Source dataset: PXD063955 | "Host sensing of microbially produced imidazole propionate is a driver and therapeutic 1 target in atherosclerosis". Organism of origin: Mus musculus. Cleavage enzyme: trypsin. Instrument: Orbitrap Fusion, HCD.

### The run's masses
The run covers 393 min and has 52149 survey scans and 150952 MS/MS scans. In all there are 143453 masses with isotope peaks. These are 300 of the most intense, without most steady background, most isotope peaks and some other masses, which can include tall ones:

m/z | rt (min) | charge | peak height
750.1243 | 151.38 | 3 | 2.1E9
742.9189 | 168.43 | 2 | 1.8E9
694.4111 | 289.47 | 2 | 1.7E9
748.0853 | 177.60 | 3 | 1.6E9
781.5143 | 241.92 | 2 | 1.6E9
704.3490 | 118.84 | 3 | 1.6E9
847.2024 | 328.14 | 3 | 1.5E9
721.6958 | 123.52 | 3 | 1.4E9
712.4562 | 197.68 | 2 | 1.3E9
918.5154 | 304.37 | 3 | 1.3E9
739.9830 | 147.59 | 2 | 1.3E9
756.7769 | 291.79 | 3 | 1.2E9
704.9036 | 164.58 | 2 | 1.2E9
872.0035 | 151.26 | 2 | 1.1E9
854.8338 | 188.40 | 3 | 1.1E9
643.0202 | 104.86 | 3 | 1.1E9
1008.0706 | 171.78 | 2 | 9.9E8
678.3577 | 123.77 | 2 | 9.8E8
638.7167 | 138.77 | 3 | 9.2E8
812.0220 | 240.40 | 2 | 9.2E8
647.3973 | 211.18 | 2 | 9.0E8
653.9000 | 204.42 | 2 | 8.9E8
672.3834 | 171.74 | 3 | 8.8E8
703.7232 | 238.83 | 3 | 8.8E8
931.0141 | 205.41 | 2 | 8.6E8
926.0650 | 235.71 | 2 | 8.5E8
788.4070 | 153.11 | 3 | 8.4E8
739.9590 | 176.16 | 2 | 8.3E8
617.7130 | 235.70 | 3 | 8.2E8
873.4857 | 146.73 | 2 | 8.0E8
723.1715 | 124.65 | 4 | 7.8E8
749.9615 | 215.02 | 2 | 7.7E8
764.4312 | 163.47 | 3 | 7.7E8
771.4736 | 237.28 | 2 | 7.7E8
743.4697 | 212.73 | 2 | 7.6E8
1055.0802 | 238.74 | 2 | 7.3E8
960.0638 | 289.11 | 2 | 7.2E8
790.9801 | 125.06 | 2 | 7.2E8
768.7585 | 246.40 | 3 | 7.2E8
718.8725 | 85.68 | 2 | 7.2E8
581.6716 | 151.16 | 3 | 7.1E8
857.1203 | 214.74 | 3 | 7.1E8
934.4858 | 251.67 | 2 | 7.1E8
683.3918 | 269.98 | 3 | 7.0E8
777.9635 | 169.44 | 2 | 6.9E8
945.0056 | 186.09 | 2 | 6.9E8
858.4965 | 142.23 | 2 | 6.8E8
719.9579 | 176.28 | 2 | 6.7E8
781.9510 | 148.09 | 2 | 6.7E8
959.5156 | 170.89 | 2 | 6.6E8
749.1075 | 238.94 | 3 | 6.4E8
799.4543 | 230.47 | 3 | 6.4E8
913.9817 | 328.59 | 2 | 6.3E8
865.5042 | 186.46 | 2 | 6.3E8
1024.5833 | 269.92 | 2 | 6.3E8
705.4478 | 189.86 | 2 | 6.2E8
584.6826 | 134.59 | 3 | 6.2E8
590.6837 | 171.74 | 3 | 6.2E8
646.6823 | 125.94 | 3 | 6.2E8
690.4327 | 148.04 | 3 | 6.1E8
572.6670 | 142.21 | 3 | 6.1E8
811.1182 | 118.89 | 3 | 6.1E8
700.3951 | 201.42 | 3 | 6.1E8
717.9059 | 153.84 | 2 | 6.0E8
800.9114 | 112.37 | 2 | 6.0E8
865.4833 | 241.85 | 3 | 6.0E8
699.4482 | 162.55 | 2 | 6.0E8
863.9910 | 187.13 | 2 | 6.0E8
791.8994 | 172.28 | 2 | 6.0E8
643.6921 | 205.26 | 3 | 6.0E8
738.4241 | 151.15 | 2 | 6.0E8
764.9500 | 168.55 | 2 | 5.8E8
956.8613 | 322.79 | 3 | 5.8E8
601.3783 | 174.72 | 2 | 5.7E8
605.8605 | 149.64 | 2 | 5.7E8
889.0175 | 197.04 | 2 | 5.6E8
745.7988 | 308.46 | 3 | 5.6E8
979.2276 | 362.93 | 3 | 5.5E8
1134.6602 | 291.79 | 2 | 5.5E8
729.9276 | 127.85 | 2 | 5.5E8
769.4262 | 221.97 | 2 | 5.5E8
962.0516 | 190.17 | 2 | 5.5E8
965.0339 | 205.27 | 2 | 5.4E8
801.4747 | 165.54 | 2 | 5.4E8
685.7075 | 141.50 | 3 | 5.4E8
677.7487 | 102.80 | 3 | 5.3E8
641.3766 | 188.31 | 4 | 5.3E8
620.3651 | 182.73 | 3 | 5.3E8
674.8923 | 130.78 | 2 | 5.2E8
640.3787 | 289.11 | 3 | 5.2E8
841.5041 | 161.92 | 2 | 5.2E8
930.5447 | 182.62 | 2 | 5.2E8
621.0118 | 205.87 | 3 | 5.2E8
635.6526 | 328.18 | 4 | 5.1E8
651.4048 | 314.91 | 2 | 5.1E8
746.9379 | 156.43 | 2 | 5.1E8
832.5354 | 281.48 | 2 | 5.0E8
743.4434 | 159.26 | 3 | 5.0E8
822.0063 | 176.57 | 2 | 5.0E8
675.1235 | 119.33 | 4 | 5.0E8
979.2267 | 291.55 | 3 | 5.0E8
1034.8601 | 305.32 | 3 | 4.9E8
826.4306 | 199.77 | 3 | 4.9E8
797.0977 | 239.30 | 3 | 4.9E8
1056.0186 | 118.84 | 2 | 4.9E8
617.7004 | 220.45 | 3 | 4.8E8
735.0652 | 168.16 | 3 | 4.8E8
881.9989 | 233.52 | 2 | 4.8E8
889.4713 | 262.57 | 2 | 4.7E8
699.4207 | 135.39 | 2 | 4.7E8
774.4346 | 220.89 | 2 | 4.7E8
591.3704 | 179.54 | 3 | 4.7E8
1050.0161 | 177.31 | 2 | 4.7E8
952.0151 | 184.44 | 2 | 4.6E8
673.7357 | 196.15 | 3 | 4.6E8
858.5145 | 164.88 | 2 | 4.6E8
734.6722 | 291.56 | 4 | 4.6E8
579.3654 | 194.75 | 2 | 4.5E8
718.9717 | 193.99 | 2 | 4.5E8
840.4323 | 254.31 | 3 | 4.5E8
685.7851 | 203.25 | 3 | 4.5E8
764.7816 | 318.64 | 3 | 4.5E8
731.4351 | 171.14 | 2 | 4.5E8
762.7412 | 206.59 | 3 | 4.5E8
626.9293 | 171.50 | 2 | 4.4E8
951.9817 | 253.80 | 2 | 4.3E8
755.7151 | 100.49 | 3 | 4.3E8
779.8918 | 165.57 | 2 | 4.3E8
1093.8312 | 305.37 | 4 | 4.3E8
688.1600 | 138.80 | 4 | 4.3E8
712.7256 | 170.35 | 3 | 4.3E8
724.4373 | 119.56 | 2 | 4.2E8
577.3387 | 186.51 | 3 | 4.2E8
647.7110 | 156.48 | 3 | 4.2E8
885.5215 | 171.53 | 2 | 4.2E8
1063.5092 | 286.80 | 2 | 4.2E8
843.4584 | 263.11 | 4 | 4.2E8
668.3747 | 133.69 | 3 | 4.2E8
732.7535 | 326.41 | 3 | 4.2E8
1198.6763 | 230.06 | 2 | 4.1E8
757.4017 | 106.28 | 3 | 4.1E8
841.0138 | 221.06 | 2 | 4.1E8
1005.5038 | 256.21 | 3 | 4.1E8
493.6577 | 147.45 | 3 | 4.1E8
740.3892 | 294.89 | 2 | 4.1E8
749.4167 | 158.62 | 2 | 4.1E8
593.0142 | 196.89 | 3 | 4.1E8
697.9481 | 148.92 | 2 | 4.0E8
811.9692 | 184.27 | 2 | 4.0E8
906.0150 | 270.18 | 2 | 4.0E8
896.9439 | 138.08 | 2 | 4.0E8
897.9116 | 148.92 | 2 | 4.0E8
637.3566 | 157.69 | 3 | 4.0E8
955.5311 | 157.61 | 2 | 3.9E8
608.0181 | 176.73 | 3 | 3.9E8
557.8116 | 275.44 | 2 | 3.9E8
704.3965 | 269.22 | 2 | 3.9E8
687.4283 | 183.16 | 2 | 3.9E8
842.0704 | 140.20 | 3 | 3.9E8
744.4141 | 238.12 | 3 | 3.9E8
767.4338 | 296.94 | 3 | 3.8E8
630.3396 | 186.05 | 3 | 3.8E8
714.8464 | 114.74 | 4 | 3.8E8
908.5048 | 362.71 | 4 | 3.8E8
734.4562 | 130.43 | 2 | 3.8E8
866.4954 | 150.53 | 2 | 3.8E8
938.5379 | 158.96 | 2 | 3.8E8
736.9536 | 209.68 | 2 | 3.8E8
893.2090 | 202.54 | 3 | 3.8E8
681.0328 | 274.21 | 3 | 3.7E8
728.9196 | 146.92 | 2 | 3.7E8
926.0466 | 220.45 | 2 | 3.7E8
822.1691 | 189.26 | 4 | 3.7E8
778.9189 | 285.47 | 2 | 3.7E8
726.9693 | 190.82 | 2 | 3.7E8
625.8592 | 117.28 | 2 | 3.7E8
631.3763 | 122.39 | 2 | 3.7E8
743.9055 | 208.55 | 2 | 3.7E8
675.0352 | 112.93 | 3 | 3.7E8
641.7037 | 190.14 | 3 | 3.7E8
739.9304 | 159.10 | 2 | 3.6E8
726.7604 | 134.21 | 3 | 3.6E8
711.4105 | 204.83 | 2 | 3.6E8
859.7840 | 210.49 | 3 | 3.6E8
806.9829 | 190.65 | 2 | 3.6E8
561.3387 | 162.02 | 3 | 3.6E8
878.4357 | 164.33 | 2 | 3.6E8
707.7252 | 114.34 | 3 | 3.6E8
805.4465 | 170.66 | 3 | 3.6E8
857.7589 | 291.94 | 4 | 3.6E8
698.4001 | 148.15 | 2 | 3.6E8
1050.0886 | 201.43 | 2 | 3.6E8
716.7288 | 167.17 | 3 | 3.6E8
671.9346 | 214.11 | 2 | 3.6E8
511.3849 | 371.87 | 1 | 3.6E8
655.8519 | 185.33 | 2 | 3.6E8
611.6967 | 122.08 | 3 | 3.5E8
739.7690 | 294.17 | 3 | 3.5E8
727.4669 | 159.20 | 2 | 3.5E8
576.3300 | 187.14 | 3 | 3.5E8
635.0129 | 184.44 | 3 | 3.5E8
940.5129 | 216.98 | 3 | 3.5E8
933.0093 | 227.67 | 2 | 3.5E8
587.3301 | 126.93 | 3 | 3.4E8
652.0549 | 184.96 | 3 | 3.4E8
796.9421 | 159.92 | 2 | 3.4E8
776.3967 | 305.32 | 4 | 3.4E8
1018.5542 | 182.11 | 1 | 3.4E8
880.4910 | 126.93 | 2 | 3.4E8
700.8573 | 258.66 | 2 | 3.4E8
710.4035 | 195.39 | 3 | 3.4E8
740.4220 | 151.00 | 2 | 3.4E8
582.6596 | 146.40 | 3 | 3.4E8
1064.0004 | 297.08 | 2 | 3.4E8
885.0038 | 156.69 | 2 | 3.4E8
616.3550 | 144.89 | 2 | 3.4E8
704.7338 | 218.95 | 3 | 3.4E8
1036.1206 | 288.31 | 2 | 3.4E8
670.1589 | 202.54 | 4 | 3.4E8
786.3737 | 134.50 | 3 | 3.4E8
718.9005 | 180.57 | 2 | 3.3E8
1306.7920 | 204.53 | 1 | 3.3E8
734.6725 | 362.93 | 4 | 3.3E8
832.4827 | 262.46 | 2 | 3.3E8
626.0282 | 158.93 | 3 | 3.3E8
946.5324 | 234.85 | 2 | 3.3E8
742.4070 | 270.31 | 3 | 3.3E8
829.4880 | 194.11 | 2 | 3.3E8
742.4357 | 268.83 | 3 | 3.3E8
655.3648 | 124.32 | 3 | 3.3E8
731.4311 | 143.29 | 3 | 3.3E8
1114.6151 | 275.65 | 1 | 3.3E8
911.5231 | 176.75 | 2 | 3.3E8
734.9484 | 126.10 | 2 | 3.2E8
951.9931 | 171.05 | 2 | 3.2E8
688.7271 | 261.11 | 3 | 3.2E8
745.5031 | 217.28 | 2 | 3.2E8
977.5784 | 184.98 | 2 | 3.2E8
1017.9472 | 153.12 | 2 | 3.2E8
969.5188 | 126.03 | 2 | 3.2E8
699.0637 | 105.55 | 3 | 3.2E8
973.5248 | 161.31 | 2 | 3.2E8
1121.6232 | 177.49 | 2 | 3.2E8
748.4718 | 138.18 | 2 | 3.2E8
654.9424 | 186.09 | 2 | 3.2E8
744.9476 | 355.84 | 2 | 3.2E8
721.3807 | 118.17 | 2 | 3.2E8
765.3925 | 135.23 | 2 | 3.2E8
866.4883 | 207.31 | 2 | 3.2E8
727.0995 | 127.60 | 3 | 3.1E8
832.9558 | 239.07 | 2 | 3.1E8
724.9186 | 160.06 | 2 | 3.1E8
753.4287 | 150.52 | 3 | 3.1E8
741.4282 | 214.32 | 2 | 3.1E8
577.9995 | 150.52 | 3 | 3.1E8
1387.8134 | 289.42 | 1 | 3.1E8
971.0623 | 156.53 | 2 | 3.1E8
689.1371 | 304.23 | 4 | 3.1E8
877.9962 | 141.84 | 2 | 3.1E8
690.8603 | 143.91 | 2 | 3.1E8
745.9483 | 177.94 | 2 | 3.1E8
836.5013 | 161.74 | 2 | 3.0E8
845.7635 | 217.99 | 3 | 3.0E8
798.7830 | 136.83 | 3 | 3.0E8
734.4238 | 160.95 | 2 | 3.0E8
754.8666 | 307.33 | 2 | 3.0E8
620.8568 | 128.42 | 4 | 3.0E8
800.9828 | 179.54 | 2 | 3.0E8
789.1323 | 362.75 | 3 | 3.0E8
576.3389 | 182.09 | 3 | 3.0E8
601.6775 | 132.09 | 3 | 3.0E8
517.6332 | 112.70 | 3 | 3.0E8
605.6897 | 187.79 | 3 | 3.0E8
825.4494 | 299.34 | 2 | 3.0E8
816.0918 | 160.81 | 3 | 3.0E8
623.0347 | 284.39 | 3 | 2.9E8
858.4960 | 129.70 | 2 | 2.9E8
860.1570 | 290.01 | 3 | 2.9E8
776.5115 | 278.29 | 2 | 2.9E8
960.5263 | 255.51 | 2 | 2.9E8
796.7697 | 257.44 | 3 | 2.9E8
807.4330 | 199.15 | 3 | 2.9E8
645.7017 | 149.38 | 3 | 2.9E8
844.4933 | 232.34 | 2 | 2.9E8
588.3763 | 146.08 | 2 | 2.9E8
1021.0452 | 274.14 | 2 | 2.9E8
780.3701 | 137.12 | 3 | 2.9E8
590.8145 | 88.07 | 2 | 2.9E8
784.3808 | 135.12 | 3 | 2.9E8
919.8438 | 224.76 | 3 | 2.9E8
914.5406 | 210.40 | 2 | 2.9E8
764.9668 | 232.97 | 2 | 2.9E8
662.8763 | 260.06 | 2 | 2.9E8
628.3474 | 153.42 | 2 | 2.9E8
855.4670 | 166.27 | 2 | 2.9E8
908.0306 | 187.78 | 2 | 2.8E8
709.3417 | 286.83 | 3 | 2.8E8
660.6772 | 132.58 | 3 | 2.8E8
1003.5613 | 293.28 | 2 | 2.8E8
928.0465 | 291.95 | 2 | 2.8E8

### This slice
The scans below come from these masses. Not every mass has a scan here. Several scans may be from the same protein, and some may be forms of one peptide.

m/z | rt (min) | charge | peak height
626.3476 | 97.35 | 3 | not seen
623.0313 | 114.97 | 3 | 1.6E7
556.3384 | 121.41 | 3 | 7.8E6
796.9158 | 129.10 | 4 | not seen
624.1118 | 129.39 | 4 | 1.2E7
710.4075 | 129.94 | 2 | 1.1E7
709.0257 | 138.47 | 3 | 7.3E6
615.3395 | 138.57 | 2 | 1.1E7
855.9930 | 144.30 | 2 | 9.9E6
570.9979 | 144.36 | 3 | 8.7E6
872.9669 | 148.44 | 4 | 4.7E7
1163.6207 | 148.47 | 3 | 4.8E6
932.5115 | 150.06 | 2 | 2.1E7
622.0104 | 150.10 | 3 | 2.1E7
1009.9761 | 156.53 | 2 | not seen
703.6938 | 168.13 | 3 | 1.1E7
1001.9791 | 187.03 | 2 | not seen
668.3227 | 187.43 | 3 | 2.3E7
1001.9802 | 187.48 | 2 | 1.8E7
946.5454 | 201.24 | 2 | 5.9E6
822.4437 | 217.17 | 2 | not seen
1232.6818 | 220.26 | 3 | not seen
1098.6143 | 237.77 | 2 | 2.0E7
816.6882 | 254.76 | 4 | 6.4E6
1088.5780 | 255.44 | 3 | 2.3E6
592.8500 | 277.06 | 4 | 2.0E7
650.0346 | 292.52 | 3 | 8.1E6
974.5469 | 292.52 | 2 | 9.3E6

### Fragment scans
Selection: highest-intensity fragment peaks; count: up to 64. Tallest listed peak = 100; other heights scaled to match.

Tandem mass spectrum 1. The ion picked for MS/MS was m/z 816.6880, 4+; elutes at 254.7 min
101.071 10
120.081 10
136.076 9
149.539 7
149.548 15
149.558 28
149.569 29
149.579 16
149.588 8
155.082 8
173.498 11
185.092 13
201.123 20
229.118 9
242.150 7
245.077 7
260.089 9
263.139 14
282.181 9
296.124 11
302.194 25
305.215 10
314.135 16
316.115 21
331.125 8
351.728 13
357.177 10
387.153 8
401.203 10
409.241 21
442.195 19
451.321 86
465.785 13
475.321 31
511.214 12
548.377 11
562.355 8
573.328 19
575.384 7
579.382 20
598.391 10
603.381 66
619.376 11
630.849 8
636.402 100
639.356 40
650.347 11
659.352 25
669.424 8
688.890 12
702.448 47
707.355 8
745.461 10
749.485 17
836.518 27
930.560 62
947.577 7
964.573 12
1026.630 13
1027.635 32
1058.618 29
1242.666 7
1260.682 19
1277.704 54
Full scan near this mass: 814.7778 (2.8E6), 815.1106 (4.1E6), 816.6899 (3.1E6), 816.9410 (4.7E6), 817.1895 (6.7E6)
Candidate: [+304.2071]-GLQVDLQSDGAAAEDIVPSEQSLGQK[+304.2071]
Probability: 0.99
Annotation: [(636.402, "y3"), (451.321, "y1"), (603.381, "b3"), (930.560, "b6"), (1277.704, "y9"), (702.448, "b4"), (639.356, "y9++"), (475.321, "b2"), (1058.618, "b7"), (836.518, "y5"), (316.115, "internal AED"), (579.382, "y2"), (201.123, "internal SL"), (442.195, "internal PSEQ"), (1260.682, "b9"), (749.485, "y4"), (314.135, "internal PSE"), (185.092, "internal PS"), (688.890, "y10++"), (964.573, "y6"), (619.376, "y3-NH3"), (296.124, "internal PSE-H2O"), (101.071, "imm. Q"), (305.215, "intact tag"), (357.177, "internal DLQ"), (260.089, "internal SDG"), (229.118, "internal DL"), (387.153, "internal AAED"), (331.125, "internal QSD"), (562.355, "y2-NH3"), (630.849, "y9-NH3++"), (245.077, "internal ED"), (242.150, "internal LQ"), (575.384, "a3"), (1242.666, "b9-H2O")]

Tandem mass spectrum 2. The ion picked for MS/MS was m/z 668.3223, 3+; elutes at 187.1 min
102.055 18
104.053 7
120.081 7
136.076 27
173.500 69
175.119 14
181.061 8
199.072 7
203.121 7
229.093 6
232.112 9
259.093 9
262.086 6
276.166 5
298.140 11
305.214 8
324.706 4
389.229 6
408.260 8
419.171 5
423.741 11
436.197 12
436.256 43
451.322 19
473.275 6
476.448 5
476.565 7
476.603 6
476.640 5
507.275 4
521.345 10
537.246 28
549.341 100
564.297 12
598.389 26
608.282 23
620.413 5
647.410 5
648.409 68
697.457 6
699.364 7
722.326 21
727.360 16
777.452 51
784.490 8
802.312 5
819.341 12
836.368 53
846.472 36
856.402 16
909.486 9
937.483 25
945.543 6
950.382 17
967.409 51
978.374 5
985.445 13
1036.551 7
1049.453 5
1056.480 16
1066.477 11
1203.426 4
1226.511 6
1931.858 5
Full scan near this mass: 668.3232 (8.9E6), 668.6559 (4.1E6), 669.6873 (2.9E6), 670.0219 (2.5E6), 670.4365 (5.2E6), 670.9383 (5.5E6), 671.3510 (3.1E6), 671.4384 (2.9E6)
Candidate: [+304.2071]-MIVEC[+57.0215]VMNNATC[+57.0215]TR
Probability: 0.99
Annotation: [(549.341, "b2"), (648.409, "b3"), (836.368, "y7"), (967.409, "y8"), (777.452, "b4"), (436.256, "b1"), (537.246, "y4"), (937.483, "b5"), (608.282, "y5"), (722.326, "y6"), (102.055, "imm. E"), (950.382, "y8-NH3"), (175.119, "y1"), (819.341, "y7-NH3"), (436.197, "y3"), (1066.477, "y9"), (521.345, "a2"), (909.486, "a5"), (408.260, "a1"), (305.214, "intact tag"), (104.053, "imm. M"), (1036.551, "b6"), (1226.511, "y10"), (262.086, "internal TC[+57.0215]"), (229.093, "internal NN"), (419.171, "y3-NH3"), (276.166, "y2"), (1049.453, "y9-NH3"), (620.413, "a3")]

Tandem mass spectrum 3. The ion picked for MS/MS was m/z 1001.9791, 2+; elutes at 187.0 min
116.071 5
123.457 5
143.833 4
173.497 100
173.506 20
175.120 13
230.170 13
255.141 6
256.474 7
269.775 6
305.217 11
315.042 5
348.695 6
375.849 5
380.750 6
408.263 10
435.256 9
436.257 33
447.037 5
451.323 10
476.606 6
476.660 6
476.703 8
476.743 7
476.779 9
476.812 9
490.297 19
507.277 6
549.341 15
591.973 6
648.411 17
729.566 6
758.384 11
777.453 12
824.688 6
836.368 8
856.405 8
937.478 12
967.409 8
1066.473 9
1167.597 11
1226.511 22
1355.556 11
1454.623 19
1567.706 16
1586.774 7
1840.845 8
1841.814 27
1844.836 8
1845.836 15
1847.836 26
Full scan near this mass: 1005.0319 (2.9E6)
The same neutral mass as scan 2, in a different charge state and at about the same time. The peaks in common include scan 2's b3, b4, b5, y1, y7, y8, y9 and y10.
Candidate: [+304.2071]-MIVEC[+57.0215]VMNNATC[+57.0215]TR
Probability: 0.99
Annotation: [(436.257, "b1"), (1226.511, "y10"), (1454.623, "y12"), (648.411, "b3"), (1567.706, "y13"), (549.341, "b2"), (175.120, "y1"), (937.478, "b5"), (777.453, "b4"), (1167.597, "b7"), (305.217, "intact tag"), (1355.556, "y11"), (408.263, "a1"), (1066.473, "y9"), (967.409, "y8"), (836.368, "y7")]

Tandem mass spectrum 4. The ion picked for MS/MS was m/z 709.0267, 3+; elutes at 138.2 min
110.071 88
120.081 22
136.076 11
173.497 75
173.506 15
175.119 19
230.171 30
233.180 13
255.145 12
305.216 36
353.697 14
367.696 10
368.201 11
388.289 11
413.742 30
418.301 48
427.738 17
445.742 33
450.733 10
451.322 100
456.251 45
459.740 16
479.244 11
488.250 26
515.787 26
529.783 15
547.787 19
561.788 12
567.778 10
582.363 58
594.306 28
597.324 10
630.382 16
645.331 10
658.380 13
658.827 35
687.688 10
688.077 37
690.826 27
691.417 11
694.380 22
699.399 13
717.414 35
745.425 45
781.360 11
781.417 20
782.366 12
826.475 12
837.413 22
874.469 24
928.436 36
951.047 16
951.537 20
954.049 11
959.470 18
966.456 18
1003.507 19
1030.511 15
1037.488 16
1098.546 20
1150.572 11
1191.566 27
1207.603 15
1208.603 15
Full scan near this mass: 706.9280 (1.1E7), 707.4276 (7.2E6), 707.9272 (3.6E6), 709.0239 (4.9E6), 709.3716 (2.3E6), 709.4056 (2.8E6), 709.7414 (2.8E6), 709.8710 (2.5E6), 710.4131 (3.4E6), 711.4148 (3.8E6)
Candidate: [+304.2071]-LM[+15.9949]ESHGFEEYMK[+304.2071]
Probability: 0.99
Annotation: [(451.322, "y1"), (110.071, "imm. H"), (582.363, "y2"), (418.301, "b1"), (745.425, "y3"), (305.216, "intact tag"), (717.414, "b4-CH4SO"), (690.826, "b9++"), (488.250, "b6++"), (874.469, "y4"), (120.081, "imm. F"), (694.380, "b3"), (781.417, "b4"), (1003.507, "y5"), (459.740, "b5++"), (630.382, "b3-CH4SO"), (1208.603, "y7 iso1"), (1207.603, "y7"), (561.788, "b7++"), (1150.572, "y6"), (479.244, "b6-H2O++"), (136.076, "imm. Y"), (450.733, "b5-H2O++")]

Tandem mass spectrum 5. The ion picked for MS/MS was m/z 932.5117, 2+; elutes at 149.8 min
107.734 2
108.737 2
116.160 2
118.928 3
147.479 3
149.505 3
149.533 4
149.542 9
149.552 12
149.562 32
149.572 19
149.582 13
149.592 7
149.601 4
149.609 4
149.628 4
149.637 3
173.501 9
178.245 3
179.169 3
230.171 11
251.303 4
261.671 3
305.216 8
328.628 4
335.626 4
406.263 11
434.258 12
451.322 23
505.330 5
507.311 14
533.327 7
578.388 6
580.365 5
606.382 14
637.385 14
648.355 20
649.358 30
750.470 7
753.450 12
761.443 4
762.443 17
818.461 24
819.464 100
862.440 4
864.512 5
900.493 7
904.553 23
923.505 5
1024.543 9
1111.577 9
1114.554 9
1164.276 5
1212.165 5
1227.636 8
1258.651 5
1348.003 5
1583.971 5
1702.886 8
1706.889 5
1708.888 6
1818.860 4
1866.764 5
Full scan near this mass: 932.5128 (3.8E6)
Candidate: [+304.2071]-TTVFSC[+57.0215]NLGEK[+304.2071]
Probability: 0.99
Annotation: [(451.322, "y1"), (637.385, "y3"), (507.311, "b2"), (606.382, "b3"), (753.450, "b4"), (406.263, "b1"), (1024.543, "y6"), (1114.554, "b7"), (1111.577, "y7"), (305.216, "intact tag"), (1227.636, "b8"), (750.470, "y4"), (578.388, "a3"), (1258.651, "y8"), (923.505, "parent-H2O++"), (864.512, "y5"), (580.365, "y2")]

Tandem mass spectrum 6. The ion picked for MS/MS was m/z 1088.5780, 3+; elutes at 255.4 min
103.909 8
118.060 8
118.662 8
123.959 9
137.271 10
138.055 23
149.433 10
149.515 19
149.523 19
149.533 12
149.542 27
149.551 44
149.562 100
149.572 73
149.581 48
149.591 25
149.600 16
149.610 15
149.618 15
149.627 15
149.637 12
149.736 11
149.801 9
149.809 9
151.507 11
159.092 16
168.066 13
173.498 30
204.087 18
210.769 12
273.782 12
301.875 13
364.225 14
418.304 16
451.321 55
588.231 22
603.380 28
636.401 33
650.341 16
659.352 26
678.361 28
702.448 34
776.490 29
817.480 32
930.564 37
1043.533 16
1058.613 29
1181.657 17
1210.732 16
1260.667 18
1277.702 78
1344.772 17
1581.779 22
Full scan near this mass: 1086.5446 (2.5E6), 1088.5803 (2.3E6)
Same neutral mass as scan 1, in a different charge state. Shared peaks include scan 1's b3, b4, b6, b7, b9, y1, y3 and y9.
Candidate: [+304.2071]-GLQVDLQSDGAAAEDIVPSEQSLGQK[+304.2071]
Probability: 0.90
Annotation: [(1277.702, "y9"), (451.321, "y1"), (930.564, "b6"), (702.448, "b4"), (636.401, "y3"), (817.480, "b5"), (1058.613, "b7"), (603.380, "b3"), (1260.667, "b9")]

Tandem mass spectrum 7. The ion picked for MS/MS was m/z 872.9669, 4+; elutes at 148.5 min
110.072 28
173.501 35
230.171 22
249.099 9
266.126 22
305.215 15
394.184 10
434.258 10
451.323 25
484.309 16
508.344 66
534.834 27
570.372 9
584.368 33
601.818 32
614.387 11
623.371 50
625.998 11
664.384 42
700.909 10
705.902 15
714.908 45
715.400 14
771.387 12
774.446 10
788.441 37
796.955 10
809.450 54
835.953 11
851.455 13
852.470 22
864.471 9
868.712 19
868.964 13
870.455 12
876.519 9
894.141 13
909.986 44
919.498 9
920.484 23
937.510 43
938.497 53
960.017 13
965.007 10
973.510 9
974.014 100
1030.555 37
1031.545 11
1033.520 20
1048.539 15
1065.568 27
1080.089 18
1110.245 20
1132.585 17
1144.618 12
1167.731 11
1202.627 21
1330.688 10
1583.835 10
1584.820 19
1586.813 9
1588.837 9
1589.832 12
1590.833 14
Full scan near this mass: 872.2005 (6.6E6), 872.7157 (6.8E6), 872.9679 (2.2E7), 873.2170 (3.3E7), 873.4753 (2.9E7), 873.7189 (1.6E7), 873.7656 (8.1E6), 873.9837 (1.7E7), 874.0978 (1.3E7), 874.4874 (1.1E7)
Candidate: [+304.2071]-K[+304.2071]TETVC[+57.0215]TFQDGALVQHQQWDGK[+304.2071]
Probability: 0.99
Annotation: [(974.014, "b12++"), (508.344, "y2"), (809.450, "y4"), (938.497, "b11++"), (623.371, "y3"), (714.908, "b7++"), (909.986, "b10++"), (937.510, "y5"), (664.384, "b6++"), (1030.555, "b13++"), (788.441, "b8++"), (584.368, "b5++"), (601.818, "y7++"), (110.072, "imm. H"), (534.834, "b4++"), (1065.568, "y6"), (451.323, "y1"), (920.484, "y5-NH3"), (852.470, "b9++"), (266.126, "internal QH"), (1202.627, "y7"), (868.712, "parent-NH3++++"), (1080.089, "b14++"), (484.309, "b3++"), (705.902, "b7-H2O++"), (1048.539, "y6-NH3"), (305.215, "intact tag"), (851.455, "b17+++"), (894.141, "b18+++"), (868.964, "parent-NH3++++ iso1"), (835.953, "y12++"), (1167.731, "b5"), (965.007, "b12-H2O++"), (394.184, "internal QHQ"), (1330.688, "y8"), (919.498, "y5-H2O")]
Probably mixed in: [+304.2071]-ESYSVYVYK[+304.2071]/2 at m/z 873.48, with y2 614.387, b4 771.387, b5 870.455, y4 876.519, b6 1033.520, b7 1132.585

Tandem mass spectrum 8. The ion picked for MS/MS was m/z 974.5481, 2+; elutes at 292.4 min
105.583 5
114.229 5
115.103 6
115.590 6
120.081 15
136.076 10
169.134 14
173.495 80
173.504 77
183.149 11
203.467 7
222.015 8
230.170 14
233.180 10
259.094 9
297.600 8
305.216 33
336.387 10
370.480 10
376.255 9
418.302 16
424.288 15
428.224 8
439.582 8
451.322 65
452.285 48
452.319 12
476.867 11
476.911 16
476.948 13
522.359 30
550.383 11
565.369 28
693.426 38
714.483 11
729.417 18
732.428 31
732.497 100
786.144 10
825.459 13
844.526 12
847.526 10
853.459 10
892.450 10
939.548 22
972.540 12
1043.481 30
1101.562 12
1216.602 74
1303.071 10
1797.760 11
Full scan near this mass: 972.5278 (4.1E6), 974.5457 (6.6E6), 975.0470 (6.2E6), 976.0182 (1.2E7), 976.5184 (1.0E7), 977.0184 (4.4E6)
Candidate: [+304.2071]-FLQC[+57.0215]FTDPLAK[+304.2071]
Probability: 0.99
Annotation: [(732.497, "y4"), (1216.602, "b7"), (451.322, "y1"), (452.285, "b1"), (693.426, "b3"), (305.216, "intact tag"), (522.359, "y2"), (565.369, "b2"), (424.288, "a1"), (120.081, "imm. F"), (825.459, "a4"), (714.483, "y4-H2O"), (853.459, "b4"), (847.526, "y5")]

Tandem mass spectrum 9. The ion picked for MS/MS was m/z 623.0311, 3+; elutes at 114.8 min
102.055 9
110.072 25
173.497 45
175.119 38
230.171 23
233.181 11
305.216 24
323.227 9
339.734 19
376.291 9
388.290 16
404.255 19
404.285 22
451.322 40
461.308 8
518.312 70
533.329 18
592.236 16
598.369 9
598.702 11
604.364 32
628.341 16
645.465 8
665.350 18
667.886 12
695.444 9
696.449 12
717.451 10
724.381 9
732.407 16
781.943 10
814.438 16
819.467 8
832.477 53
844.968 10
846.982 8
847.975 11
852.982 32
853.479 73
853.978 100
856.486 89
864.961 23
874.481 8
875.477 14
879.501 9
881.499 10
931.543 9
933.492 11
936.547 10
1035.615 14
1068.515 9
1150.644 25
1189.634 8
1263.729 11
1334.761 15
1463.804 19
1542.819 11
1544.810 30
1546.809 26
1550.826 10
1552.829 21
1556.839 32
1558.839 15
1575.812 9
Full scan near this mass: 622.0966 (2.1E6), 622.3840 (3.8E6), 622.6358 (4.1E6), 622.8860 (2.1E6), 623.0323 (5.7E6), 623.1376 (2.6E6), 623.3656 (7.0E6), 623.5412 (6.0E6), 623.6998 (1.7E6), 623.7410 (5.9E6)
Candidate: [+304.2071]-VEAIDVEEAK[+304.2071]R
Probability: 0.99
Annotation: [(518.312, "y6++"), (832.477, "b5"), (175.119, "y1"), (604.364, "b3"), (1150.644, "y7"), (305.216, "intact tag"), (404.285, "b1"), (404.255, "y4++"), (339.734, "y3++"), (1463.804, "y10"), (533.329, "b2"), (732.407, "y10++"), (1334.761, "y9"), (1035.615, "y6"), (667.886, "y9++"), (1263.729, "y8"), (936.547, "y5"), (717.451, "b4"), (376.291, "a1"), (931.543, "b6"), (102.055, "imm. E"), (1189.634, "b8")]

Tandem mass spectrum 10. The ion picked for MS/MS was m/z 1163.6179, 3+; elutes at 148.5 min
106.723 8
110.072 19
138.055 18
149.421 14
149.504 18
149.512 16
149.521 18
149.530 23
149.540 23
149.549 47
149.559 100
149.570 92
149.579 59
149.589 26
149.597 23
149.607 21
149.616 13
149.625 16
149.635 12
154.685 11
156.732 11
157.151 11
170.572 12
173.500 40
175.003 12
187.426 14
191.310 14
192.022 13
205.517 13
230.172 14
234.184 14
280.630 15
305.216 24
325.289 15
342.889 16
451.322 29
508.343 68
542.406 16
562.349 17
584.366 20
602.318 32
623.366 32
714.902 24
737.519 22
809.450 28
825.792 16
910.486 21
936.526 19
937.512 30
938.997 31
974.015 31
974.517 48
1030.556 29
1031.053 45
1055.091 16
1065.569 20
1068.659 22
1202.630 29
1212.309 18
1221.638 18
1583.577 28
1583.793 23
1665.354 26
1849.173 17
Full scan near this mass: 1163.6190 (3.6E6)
Same neutral mass as scan 7, at another charge and at about the same time. The peaks in common include that scan's b13++, y1, y2, y3, y4, y5, y6 and y7.
Candidate: [+304.2071]-K[+304.2071]TETVC[+57.0215]TFQDGALVQHQQWDGK[+304.2071]
Probability: 0.99
Annotation: [(508.343, "y2"), (974.517, "b12++ iso1"), (1031.053, "b13++ iso1"), (623.366, "y3"), (974.015, "b12++"), (937.512, "y5"), (451.322, "y1"), (1202.630, "y7"), (1030.556, "b13++"), (809.450, "y4"), (305.216, "intact tag"), (714.902, "b7++"), (1068.659, "b4"), (737.519, "b1"), (584.366, "b5++"), (1065.569, "y6"), (110.072, "imm. H")]

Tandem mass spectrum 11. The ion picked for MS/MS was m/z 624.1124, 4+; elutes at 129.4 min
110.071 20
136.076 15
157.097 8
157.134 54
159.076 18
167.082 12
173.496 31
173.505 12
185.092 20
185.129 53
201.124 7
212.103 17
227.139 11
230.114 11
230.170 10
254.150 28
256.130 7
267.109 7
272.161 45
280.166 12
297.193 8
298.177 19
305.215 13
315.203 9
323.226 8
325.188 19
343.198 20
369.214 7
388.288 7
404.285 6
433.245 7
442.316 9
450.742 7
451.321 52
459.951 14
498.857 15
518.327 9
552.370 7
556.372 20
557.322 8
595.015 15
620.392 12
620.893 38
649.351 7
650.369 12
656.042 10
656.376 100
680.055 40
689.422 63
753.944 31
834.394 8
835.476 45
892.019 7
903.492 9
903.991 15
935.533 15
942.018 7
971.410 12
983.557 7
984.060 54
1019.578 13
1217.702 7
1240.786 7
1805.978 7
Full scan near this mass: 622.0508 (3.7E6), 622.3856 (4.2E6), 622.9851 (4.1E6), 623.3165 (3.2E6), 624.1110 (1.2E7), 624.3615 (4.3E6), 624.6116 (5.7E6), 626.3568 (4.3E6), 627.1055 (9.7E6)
Candidate: LASALAPSIYEHEDIK[+304.2071]K[+304.2071]
Probability: 0.99
Annotation: [(656.376, "y11+++"), (689.422, "y6++"), (157.134, "a2"), (984.060, "y11++"), (185.129, "b2"), (451.321, "y1"), (272.161, "b3"), (835.476, "y8++"), (680.055, "y12+++"), (620.893, "y5++"), (753.944, "y7++"), (254.150, "b3-H2O"), (343.198, "b4"), (110.071, "imm. H"), (185.092, "internal PS"), (556.372, "y4++"), (298.177, "internal PSI"), (325.188, "b4-H2O"), (159.076, "internal AS"), (212.103, "internal ASA-H2O"), (935.533, "y10++"), (136.076, "imm. Y"), (498.857, "y3++"), (595.015, "y9+++"), (459.951, "y6+++"), (305.215, "intact tag"), (1019.578, "y12++"), (167.082, "internal PS-H2O"), (280.166, "internal PSI-H2O"), (230.114, "internal ASA"), (442.316, "y2++"), (315.203, "a4"), (557.322, "y8+++"), (157.097, "internal PS-CO"), (256.130, "internal APS"), (369.214, "internal LAPS"), (267.109, "internal EH"), (892.019, "y9++"), (1240.786, "y5"), (201.124, "internal SI")]

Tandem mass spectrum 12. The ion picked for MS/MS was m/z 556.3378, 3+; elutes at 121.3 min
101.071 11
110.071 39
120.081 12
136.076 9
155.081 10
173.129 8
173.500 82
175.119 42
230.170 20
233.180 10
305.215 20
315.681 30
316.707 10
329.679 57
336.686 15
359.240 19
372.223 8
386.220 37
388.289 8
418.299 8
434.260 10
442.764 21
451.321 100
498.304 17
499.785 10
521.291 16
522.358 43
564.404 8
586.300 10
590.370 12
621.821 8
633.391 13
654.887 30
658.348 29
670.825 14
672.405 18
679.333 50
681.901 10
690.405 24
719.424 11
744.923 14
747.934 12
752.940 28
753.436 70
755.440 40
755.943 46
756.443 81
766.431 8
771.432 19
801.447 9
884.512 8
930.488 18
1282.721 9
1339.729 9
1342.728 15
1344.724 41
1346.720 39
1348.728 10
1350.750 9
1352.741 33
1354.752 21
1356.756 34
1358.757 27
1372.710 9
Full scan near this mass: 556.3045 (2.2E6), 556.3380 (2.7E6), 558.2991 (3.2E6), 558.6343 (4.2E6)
Candidate: [+304.2071]-K[+304.2071]EELAEALR
Probability: 0.90
Annotation: [(175.119, "y1"), (654.887, "b6++"), (690.405, "b7++"), (305.215, "intact tag"), (359.240, "y3"), (930.488, "y8"), (672.405, "y6"), (498.304, "b3++"), (590.370, "b5++"), (801.447, "y7")]

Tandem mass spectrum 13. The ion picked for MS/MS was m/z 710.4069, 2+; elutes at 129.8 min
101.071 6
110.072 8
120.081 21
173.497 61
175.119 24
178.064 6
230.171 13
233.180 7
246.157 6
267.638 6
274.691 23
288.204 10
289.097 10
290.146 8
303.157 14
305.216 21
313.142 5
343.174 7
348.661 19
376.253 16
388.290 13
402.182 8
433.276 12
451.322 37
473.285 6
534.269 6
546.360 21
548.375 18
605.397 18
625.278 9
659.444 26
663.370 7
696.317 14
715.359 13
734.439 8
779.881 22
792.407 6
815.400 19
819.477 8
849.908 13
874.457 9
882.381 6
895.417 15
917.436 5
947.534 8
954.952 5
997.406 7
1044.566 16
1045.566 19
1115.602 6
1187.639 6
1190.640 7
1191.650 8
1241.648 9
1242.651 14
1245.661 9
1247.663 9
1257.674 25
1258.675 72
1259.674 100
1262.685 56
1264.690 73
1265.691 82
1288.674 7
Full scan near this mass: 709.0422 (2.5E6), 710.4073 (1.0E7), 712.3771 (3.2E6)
Candidate: [+304.2071]-AGIIC[+57.0215]QLNAR
Probability: 0.90
Annotation: [(659.444, "b4"), (175.119, "y1"), (546.360, "b3"), (305.216, "intact tag"), (1045.566, "y9 iso1"), (376.253, "b1"), (1044.566, "y9"), (433.276, "b2"), (874.457, "y7"), (947.534, "b6"), (819.477, "b5"), (343.174, "y3-NH3"), (246.157, "y2"), (473.285, "y4"), (101.071, "imm. Q")]
Probably mixed in: [+304.2071]-C[+57.0215]C[+57.0215]AADDK[+304.2071]EAC[+57.0215]FAVEGPK[+304.2071]/4 at m/z 710.86, with y1 451.322, y2 548.375, y3 605.397, b2 625.278, b3 696.317, y4 734.439, b5 882.381, b6 997.406

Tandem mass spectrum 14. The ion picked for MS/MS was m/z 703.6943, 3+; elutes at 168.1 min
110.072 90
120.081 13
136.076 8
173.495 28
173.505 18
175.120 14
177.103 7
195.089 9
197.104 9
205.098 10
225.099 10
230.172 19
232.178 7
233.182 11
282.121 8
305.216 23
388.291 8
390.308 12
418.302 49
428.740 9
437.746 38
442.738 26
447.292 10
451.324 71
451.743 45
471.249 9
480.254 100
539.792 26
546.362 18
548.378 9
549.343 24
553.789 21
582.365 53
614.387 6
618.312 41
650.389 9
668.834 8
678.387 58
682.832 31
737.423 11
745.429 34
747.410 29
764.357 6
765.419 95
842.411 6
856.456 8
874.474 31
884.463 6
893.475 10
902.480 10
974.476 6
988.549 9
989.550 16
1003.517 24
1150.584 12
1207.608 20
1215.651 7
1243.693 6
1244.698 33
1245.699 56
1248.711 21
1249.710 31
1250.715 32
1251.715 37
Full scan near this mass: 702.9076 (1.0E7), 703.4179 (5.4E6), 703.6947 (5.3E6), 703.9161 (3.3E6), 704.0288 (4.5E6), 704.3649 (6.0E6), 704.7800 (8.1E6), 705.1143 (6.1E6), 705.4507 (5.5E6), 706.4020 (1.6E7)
Relative to scan 4, this peptide measures about 16.00 Da lighter. Recurring here: scan 4's b1, y1, y2, y3, y4, y5, y6 and y7. Shifted by that mass, divided by the ion's charge: scan 4's b3 to 678.387, b4 to 765.419, b5++ to 451.743, b6++ to 480.254, b7++ to 553.789.
Candidate: [+304.2071]-LMESHGFEEYMK[+304.2071]
Probability: 0.99
Annotation: [(480.254, "b6++"), (765.419, "b4"), (110.072, "imm. H"), (451.324, "y1"), (678.387, "b3"), (582.365, "y2"), (418.302, "b1"), (451.743, "b5++"), (618.312, "b8++"), (745.429, "y3"), (682.832, "b9++"), (874.474, "y4"), (747.410, "b4-H2O"), (442.738, "b5-H2O++"), (549.343, "b2"), (1003.517, "y5"), (305.216, "intact tag"), (553.789, "b7++"), (1207.608, "y7"), (120.081, "imm. F"), (390.308, "a1"), (1150.584, "y6"), (737.423, "a4"), (205.098, "internal GF"), (225.099, "internal SH"), (902.480, "b5"), (195.089, "internal HG"), (197.104, "internal SH-CO"), (471.249, "b6-H2O++"), (650.389, "a3"), (136.076, "imm. Y"), (856.456, "y4-H2O"), (282.121, "internal SHG"), (177.103, "internal GF-CO"), (884.463, "b5-H2O")]

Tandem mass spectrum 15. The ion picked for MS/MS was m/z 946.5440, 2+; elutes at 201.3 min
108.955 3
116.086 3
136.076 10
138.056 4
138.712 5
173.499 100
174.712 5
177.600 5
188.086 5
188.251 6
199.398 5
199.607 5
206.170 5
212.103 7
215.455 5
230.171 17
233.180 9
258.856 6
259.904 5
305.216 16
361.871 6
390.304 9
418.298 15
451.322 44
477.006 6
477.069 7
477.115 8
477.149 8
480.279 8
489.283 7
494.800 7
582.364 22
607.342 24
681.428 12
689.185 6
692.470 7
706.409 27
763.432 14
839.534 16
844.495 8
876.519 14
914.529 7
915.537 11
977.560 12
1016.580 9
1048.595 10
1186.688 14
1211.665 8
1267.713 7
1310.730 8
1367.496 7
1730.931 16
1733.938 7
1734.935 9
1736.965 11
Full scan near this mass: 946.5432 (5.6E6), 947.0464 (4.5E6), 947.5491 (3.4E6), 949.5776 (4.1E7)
Candidate: [+304.2071]-GSSAVGLTAYVMK[+304.2071]
Probability: 0.99
Annotation: [(451.322, "y1"), (706.409, "b5"), (607.342, "b4"), (582.364, "y2"), (305.216, "intact tag"), (876.519, "b7"), (763.432, "b6"), (1186.688, "y8"), (977.560, "b8"), (681.428, "y3"), (915.537, "y5"), (1048.595, "b9"), (136.076, "imm. Y"), (1016.580, "y6"), (1211.665, "b10"), (844.495, "y4"), (1310.730, "b11")]

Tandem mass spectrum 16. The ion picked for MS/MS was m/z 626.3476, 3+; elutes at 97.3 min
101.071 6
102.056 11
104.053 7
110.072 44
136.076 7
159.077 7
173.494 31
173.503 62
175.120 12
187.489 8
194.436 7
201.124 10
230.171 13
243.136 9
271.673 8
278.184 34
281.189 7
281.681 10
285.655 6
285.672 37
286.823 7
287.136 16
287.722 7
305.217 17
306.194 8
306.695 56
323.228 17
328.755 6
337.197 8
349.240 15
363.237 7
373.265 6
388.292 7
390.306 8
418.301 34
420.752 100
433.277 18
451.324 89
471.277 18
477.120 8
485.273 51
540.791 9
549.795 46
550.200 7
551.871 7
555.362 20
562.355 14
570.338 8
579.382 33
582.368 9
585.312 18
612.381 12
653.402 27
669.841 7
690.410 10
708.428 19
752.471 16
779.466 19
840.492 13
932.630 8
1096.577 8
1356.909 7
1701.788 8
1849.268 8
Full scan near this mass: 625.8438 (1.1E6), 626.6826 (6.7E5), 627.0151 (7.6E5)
Candidate: [+304.2071]-LHGLDEEAEQK[+304.2071]
Probability: 0.99
Annotation: [(420.752, "b5++"), (451.324, "y1"), (306.695, "b3++"), (485.273, "b6++"), (549.795, "b7++"), (110.072, "imm. H"), (278.184, "b2++"), (418.301, "b1"), (579.382, "y2"), (555.362, "b2"), (708.428, "y3"), (779.466, "y4"), (585.312, "b8++"), (305.217, "intact tag"), (562.355, "y2-NH3"), (840.492, "b5"), (612.381, "b3"), (102.056, "imm. E"), (281.681, "y2-NH3++"), (690.410, "y3-H2O"), (540.791, "b7-H2O++"), (390.306, "a1"), (363.237, "b4++"), (101.071, "imm. Q")]

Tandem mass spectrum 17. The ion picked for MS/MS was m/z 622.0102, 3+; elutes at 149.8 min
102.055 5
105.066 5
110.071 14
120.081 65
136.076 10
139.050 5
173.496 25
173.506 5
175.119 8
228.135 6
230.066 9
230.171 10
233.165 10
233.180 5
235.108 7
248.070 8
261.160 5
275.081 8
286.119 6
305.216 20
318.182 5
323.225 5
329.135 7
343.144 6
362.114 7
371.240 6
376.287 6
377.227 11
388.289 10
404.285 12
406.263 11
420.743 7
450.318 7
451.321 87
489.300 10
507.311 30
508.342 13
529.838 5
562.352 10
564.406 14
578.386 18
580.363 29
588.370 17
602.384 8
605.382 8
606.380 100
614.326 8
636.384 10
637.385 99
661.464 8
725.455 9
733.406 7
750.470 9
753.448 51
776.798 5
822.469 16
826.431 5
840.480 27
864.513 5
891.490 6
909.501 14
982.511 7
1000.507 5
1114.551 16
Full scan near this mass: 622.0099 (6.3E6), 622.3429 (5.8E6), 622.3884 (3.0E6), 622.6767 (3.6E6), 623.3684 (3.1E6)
The same neutral mass as scan 5, at another charge and at about the same time. Recurring here: that scan's b3, b4, b7, y1, y2, y3, y4 and y5.
Candidate: [+304.2071]-TTVFSC[+57.0215]NLGEK[+304.2071]
Probability: 0.99
Annotation: [(606.380, "b3"), (637.385, "y3"), (451.321, "y1"), (120.081, "imm. F"), (753.448, "b4"), (507.311, "b2"), (580.363, "y2"), (840.480, "b5"), (305.216, "intact tag"), (578.386, "a3"), (588.370, "b3-H2O"), (822.469, "b5-H2O"), (1114.551, "b7"), (406.263, "b1"), (562.352, "y2-H2O"), (489.300, "b2-H2O"), (725.455, "a4"), (750.470, "y4"), (275.081, "internal C[+57.0215]N"), (248.070, "internal SC[+57.0215]"), (235.108, "internal FS"), (362.114, "internal SC[+57.0215]N"), (228.135, "internal NL"), (1000.507, "b6"), (864.513, "y5"), (102.055, "imm. E")]

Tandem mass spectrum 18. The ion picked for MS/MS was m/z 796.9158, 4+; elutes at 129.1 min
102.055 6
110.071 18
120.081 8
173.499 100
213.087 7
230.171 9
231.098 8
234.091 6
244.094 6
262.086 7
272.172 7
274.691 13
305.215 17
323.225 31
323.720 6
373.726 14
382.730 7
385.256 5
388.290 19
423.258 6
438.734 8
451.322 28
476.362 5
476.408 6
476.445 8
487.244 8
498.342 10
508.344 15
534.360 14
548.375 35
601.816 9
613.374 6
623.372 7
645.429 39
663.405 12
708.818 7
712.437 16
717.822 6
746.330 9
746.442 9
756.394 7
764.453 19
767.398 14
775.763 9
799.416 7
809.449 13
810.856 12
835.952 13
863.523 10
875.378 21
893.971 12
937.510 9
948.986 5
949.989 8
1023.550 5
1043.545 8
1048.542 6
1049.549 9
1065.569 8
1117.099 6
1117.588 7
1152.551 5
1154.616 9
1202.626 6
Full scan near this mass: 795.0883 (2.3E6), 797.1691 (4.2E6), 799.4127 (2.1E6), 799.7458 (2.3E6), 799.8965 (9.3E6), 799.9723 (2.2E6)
Against scan 10, the neutral mass is about 304.20 Da lighter. Shared peaks include scan 10's y1, y2, y3, y4, y5, y6 and y7. Moved by the same mass: that scan's b4 to 764.453.
Candidate: K[+304.2071]TETVC[+57.0215]TFQDGALVQHQQWDGK[+304.2071]
Probability: 0.95
Annotation: [(451.322, "y1"), (764.453, "b4"), (110.071, "imm. H"), (305.215, "intact tag"), (508.344, "y2"), (534.360, "b2"), (373.726, "b4-H2O++"), (835.952, "y12++"), (809.449, "y4"), (663.405, "b3"), (863.523, "b5"), (746.442, "b4-H2O"), (601.816, "y7++"), (937.510, "y5"), (1065.569, "y6"), (120.081, "imm. F"), (382.730, "b4++"), (623.372, "y3"), (244.094, "internal DGA"), (423.258, "b5-H2O++"), (102.055, "imm. E"), (1202.626, "y7"), (1048.542, "y6-NH3"), (1023.550, "b6"), (948.986, "y14-NH3++")]

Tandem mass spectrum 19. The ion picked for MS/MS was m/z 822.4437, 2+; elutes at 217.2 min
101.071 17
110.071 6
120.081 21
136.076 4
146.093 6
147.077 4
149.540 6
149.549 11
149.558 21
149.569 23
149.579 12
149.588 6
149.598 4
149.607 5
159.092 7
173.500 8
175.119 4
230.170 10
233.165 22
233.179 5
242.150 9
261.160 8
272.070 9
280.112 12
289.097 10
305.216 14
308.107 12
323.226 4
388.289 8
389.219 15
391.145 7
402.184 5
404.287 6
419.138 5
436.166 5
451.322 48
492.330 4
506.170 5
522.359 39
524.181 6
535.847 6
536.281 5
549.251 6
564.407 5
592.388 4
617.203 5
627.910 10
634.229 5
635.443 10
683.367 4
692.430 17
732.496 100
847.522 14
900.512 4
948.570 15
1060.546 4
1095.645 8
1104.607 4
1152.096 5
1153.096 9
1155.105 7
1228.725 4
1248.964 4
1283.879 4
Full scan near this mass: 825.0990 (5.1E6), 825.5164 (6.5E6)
Compared with scan 8, the neutral mass is about 304.21 Da lighter. Shared peaks include that scan's y1, y2, y4 and y5. Moved by the same mass: that scan's b2 to 261.160, b3 to 389.219, b4 to 549.251.
Candidate: FLQC[+57.0215]FTDPLAK[+304.2071]
Probability: 0.99
Annotation: [(732.496, "y4"), (451.322, "y1"), (522.359, "y2"), (233.165, "a2"), (120.081, "imm. F"), (101.071, "imm. Q"), (948.570, "y6"), (389.219, "b3"), (847.522, "y5"), (305.216, "intact tag"), (280.112, "internal C[+57.0215]F-CO"), (308.107, "internal C[+57.0215]F"), (635.443, "y3"), (289.097, "internal QC[+57.0215]"), (242.150, "internal LQ"), (1095.645, "y7"), (261.160, "b2"), (549.251, "b4"), (524.181, "internal C[+57.0215]FTD"), (436.166, "internal QC[+57.0215]F"), (402.184, "internal LQC[+57.0215]"), (683.367, "y9-H2O++")]

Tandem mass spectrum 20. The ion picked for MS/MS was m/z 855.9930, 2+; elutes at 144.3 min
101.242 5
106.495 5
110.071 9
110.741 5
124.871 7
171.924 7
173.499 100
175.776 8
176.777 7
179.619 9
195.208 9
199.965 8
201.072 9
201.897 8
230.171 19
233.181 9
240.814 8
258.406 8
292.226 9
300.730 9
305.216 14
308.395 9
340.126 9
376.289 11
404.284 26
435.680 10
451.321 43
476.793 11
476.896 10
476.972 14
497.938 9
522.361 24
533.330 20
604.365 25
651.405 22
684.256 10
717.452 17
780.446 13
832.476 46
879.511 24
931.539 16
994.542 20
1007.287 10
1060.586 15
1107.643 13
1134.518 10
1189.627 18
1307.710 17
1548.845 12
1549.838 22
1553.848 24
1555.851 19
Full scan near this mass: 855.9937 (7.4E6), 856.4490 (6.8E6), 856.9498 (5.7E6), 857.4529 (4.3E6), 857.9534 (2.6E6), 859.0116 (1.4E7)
Relative to scan 9, the neutral mass is about 156.10 Da lighter. Shared peaks include scan 9's b1, b2, b3, b4, b5, b6 and b8. Shifted by that mass: that scan's y5 to 780.446 (y4 here), y6 to 879.511 (y5 here), y7 to 994.542 (y6 here), y8 to 1107.643 (y7 here), y10 to 1307.710 (y9 here).
Candidate: [+304.2071]-VEAIDVEEAK[+304.2071]
Probability: 0.99
Annotation: [(832.476, "b5"), (451.321, "y1"), (404.284, "b1"), (604.365, "b3"), (879.511, "y5"), (522.361, "y2"), (651.405, "y3"), (533.330, "b2"), (994.542, "y6"), (1189.627, "b8"), (717.452, "b4"), (1307.710, "y9"), (931.539, "b6"), (1060.586, "b7"), (305.216, "intact tag"), (780.446, "y4"), (1107.643, "y7"), (376.289, "a1")]

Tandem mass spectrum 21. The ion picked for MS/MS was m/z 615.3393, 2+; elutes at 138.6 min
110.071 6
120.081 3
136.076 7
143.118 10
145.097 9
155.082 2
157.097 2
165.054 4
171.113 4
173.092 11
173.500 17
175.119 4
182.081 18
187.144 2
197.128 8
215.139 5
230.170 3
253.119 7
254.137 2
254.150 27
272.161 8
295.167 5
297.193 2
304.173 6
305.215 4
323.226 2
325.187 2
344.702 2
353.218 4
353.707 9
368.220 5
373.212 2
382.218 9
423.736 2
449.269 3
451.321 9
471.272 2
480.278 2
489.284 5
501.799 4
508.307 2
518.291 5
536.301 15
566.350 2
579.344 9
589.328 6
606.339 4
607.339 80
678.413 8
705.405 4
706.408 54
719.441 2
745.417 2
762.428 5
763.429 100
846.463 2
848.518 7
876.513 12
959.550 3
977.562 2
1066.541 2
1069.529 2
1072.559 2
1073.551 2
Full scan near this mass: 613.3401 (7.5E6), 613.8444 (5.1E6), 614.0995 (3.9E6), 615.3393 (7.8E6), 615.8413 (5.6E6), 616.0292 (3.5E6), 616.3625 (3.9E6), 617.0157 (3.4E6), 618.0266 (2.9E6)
Relative to scan 15, this peptide measures about 662.41 Da lighter. Recurring here: that scan's b4, b5, b6, b7 and b8. Moved by the same mass: scan 15's y4 to 182.081 (y1 here).
Candidate: [+304.2071]-GSSAVGLTAY
Probability: 0.99
Annotation: [(763.429, "b6"), (607.339, "b4"), (706.408, "b5"), (254.150, "internal GLT-H2O"), (182.081, "y1"), (536.301, "b3"), (876.513, "b7"), (173.092, "internal TA"), (143.118, "internal AV-CO"), (145.097, "internal TA-CO"), (579.344, "a4"), (678.413, "a5"), (272.161, "internal GLT"), (197.128, "internal LT-H2O"), (253.119, "y2"), (136.076, "imm. Y"), (848.518, "a7"), (589.328, "b4-H2O"), (518.291, "b3-H2O"), (215.139, "internal LT"), (606.339, "parent-H2O++"), (171.113, "internal AV"), (305.215, "intact tag"), (959.550, "b8-H2O"), (449.269, "b2"), (155.082, "internal TA-H2O"), (745.417, "b6-H2O"), (508.307, "a3"), (187.144, "internal LT-CO"), (977.562, "b8"), (157.097, "internal VG")]

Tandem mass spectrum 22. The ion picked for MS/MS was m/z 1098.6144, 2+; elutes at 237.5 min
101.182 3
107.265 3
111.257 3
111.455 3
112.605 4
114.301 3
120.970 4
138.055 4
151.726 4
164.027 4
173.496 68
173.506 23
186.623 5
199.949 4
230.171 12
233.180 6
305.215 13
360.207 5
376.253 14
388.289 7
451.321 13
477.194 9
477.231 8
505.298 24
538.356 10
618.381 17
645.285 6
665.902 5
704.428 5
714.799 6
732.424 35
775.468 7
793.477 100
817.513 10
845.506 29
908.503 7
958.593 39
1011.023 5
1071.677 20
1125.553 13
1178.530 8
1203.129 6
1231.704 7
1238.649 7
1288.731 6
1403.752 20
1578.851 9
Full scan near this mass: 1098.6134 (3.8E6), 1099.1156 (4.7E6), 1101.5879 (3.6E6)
Candidate: [+304.2071]-AEINILLC[+57.0215]GDPGTSK[+304.2071]
Probability: 0.99
Annotation: [(793.477, "y5"), (958.593, "b6"), (732.424, "b4"), (845.506, "b5"), (505.298, "b2"), (1403.752, "b10"), (1071.677, "b7"), (618.381, "b3"), (376.253, "b1"), (305.215, "intact tag"), (451.321, "y1"), (1125.553, "y8"), (817.513, "a5"), (538.356, "y2"), (1578.851, "y12"), (1231.704, "b8"), (775.468, "y5-H2O"), (908.503, "y6"), (1238.649, "y9"), (1288.731, "b9"), (704.428, "a4")]

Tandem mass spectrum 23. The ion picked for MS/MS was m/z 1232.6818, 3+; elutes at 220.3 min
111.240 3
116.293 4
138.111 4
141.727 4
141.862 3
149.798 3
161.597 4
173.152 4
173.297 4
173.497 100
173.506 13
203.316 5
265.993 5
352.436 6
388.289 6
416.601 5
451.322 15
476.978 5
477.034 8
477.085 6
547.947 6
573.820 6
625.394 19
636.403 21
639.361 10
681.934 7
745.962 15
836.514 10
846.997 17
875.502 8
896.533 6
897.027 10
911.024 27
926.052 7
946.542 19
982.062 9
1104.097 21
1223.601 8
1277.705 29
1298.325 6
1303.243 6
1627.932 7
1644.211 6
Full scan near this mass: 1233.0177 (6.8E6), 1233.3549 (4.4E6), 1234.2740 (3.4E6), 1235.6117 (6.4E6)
Relative to scan 1, this peptide measures about 432.30 Da heavier. The peaks in common include that scan's y1, y3, y5, y9 and y9++.
Candidate: [+304.2071]-K[+304.2071]GLQVDLQSDGAAAEDIVPSEQSLGQK[+304.2071]
Probability: 0.99
Annotation: [(1277.705, "y9"), (911.024, "b12++"), (636.403, "y3"), (1104.097, "b16++"), (946.542, "b13++"), (625.394, "b6++"), (846.997, "b10++"), (745.962, "b8++"), (451.322, "y1"), (836.514, "y5"), (639.361, "y9++"), (982.062, "b14++"), (875.502, "b11++"), (681.934, "b7++")]

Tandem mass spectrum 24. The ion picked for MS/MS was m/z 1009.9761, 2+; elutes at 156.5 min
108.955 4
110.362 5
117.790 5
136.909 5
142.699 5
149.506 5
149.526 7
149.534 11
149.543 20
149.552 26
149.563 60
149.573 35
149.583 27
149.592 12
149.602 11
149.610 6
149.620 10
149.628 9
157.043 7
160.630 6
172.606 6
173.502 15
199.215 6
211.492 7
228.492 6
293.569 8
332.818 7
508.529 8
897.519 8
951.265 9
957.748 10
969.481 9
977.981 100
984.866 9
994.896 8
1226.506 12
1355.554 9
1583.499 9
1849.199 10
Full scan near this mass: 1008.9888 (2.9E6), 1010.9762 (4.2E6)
Candidate: [+304.2071]-M[+15.9949]IVEC[+57.0215]VMNNATC[+57.0215]TR
Probability: 0.60
Close rivals: something else (prob. 0.40)
Annotation: [(977.981, "parent-CH4SO++"), (1226.506, "y10"), (1355.554, "y11")]

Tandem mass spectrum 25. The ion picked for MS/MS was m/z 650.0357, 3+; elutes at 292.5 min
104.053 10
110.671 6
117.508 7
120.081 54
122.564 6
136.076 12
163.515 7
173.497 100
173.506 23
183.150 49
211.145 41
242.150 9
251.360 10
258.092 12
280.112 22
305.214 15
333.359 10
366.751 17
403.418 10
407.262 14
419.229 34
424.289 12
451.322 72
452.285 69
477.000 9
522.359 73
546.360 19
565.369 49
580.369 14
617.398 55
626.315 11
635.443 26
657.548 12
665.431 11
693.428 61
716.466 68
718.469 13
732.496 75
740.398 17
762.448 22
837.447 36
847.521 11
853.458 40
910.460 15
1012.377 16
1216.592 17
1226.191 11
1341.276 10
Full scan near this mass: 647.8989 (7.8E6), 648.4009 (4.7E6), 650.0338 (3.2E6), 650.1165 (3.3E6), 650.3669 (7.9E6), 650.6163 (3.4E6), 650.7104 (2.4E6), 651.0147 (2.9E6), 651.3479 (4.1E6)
The same neutral mass as scan 8, at another charge and at about the same time. Shared peaks include scan 8's b2, b3, b4, b7, y1, y2, y4 and y5.
Candidate: [+304.2071]-FLQC[+57.0215]FTDPLAK[+304.2071]
Probability: 0.99
Annotation: [(732.496, "y4"), (522.359, "y2"), (451.322, "y1"), (452.285, "b1"), (693.428, "b3"), (120.081, "imm. F"), (565.369, "b2"), (183.150, "internal PL-CO"), (211.145, "internal PL"), (853.458, "b4"), (419.229, "y8+++"), (635.443, "y3"), (740.398, "y10-NH3++"), (366.751, "y4++"), (1216.592, "b7"), (305.214, "intact tag"), (424.289, "a1"), (847.521, "y5"), (665.431, "a3"), (242.150, "internal LQ")]
Probably mixed in: [+304.2071]-AIGAVPLIQGEYMIPC[+57.0215]EK[+304.2071]/4 at m/z 650.12, with b3 546.360, y2 580.369, b4 617.398, b5 716.466, y4 837.447

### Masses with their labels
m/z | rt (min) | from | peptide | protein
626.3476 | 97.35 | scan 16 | [+304.2071]-LHGLDEEAEQK[+304.2071] | Mcm4
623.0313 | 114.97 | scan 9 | [+304.2071]-VEAIDVEEAK[+304.2071]R | Mcm4
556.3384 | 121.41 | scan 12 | [+304.2071]-K[+304.2071]EELAEALR | Mcm4
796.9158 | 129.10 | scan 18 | K[+304.2071]TETVC[+57.0215]TFQDGALVQHQQWDGK[+304.2071] | Fabp5
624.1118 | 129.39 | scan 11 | LASALAPSIYEHEDIK[+304.2071]K[+304.2071] | Mcm4
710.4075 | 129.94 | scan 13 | [+304.2071]-AGIIC[+57.0215]QLNAR | Mcm4
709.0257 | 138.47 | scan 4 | [+304.2071]-LM[+15.9949]ESHGFEEYMK[+304.2071] | Fabp5
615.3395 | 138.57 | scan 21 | [+304.2071]-GSSAVGLTAY | Mcm4
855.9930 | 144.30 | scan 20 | [+304.2071]-VEAIDVEEAK[+304.2071] | Mcm4
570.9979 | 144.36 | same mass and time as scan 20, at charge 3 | [+304.2071]-VEAIDVEEAK[+304.2071] | Mcm4
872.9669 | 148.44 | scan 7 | [+304.2071]-K[+304.2071]TETVC[+57.0215]TFQDGALVQHQQWDGK[+304.2071] | Fabp5
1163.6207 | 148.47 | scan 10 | [+304.2071]-K[+304.2071]TETVC[+57.0215]TFQDGALVQHQQWDGK[+304.2071] | Fabp5
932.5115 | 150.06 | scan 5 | [+304.2071]-TTVFSC[+57.0215]NLGEK[+304.2071] | Fabp5
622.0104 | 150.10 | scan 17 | [+304.2071]-TTVFSC[+57.0215]NLGEK[+304.2071] | Fabp5
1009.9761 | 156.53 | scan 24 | [+304.2071]-M[+15.9949]IVEC[+57.0215]VMNNATC[+57.0215]TR (uncertain) | Fabp5, if the peptide is right
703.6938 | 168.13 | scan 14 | [+304.2071]-LMESHGFEEYMK[+304.2071] | Fabp5
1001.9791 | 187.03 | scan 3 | [+304.2071]-MIVEC[+57.0215]VMNNATC[+57.0215]TR | Fabp5
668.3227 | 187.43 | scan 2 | [+304.2071]-MIVEC[+57.0215]VMNNATC[+57.0215]TR | Fabp5
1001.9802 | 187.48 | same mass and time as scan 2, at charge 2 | [+304.2071]-MIVEC[+57.0215]VMNNATC[+57.0215]TR | Fabp5
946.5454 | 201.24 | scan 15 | [+304.2071]-GSSAVGLTAYVMK[+304.2071] | Mcm4
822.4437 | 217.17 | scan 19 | FLQC[+57.0215]FTDPLAK[+304.2071] | Mcm4
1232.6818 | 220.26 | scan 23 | [+304.2071]-K[+304.2071]GLQVDLQSDGAAAEDIVPSEQSLGQK[+304.2071] | Mcm4
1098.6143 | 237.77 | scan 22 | [+304.2071]-AEINILLC[+57.0215]GDPGTSK[+304.2071] | Mcm4
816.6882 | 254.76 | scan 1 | [+304.2071]-GLQVDLQSDGAAAEDIVPSEQSLGQK[+304.2071] | Mcm4
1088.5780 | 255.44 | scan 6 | [+304.2071]-GLQVDLQSDGAAAEDIVPSEQSLGQK[+304.2071] | Mcm4
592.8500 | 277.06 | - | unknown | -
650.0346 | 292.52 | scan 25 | [+304.2071]-FLQC[+57.0215]FTDPLAK[+304.2071] | Mcm4
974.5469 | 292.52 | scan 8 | [+304.2071]-FLQC[+57.0215]FTDPLAK[+304.2071] | Mcm4

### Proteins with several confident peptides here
- Scans 1, 6, 8, 9, 11, 12, 13, 15, 16, 19, 20, 21, 22, 23 and 25: 12 peptides of DNA replication licensing factor MCM4 (Mcm4, P49717). These scans cover residues 122-148, 168-178, 428-438, 461-477, 501-515, 536-548, 600-609, 752-762 and 797-805 of its 862 residues.
- Scans 2, 3, 4, 5, 7, 10, 14, 17 and 18: 4 peptides of Fatty acid-binding protein 5 (Fabp5, Q05816). These scans cover residues 13-24, 62-72, 82-103 and 116-129 of its 135 residues. Scan 24 may belong here too.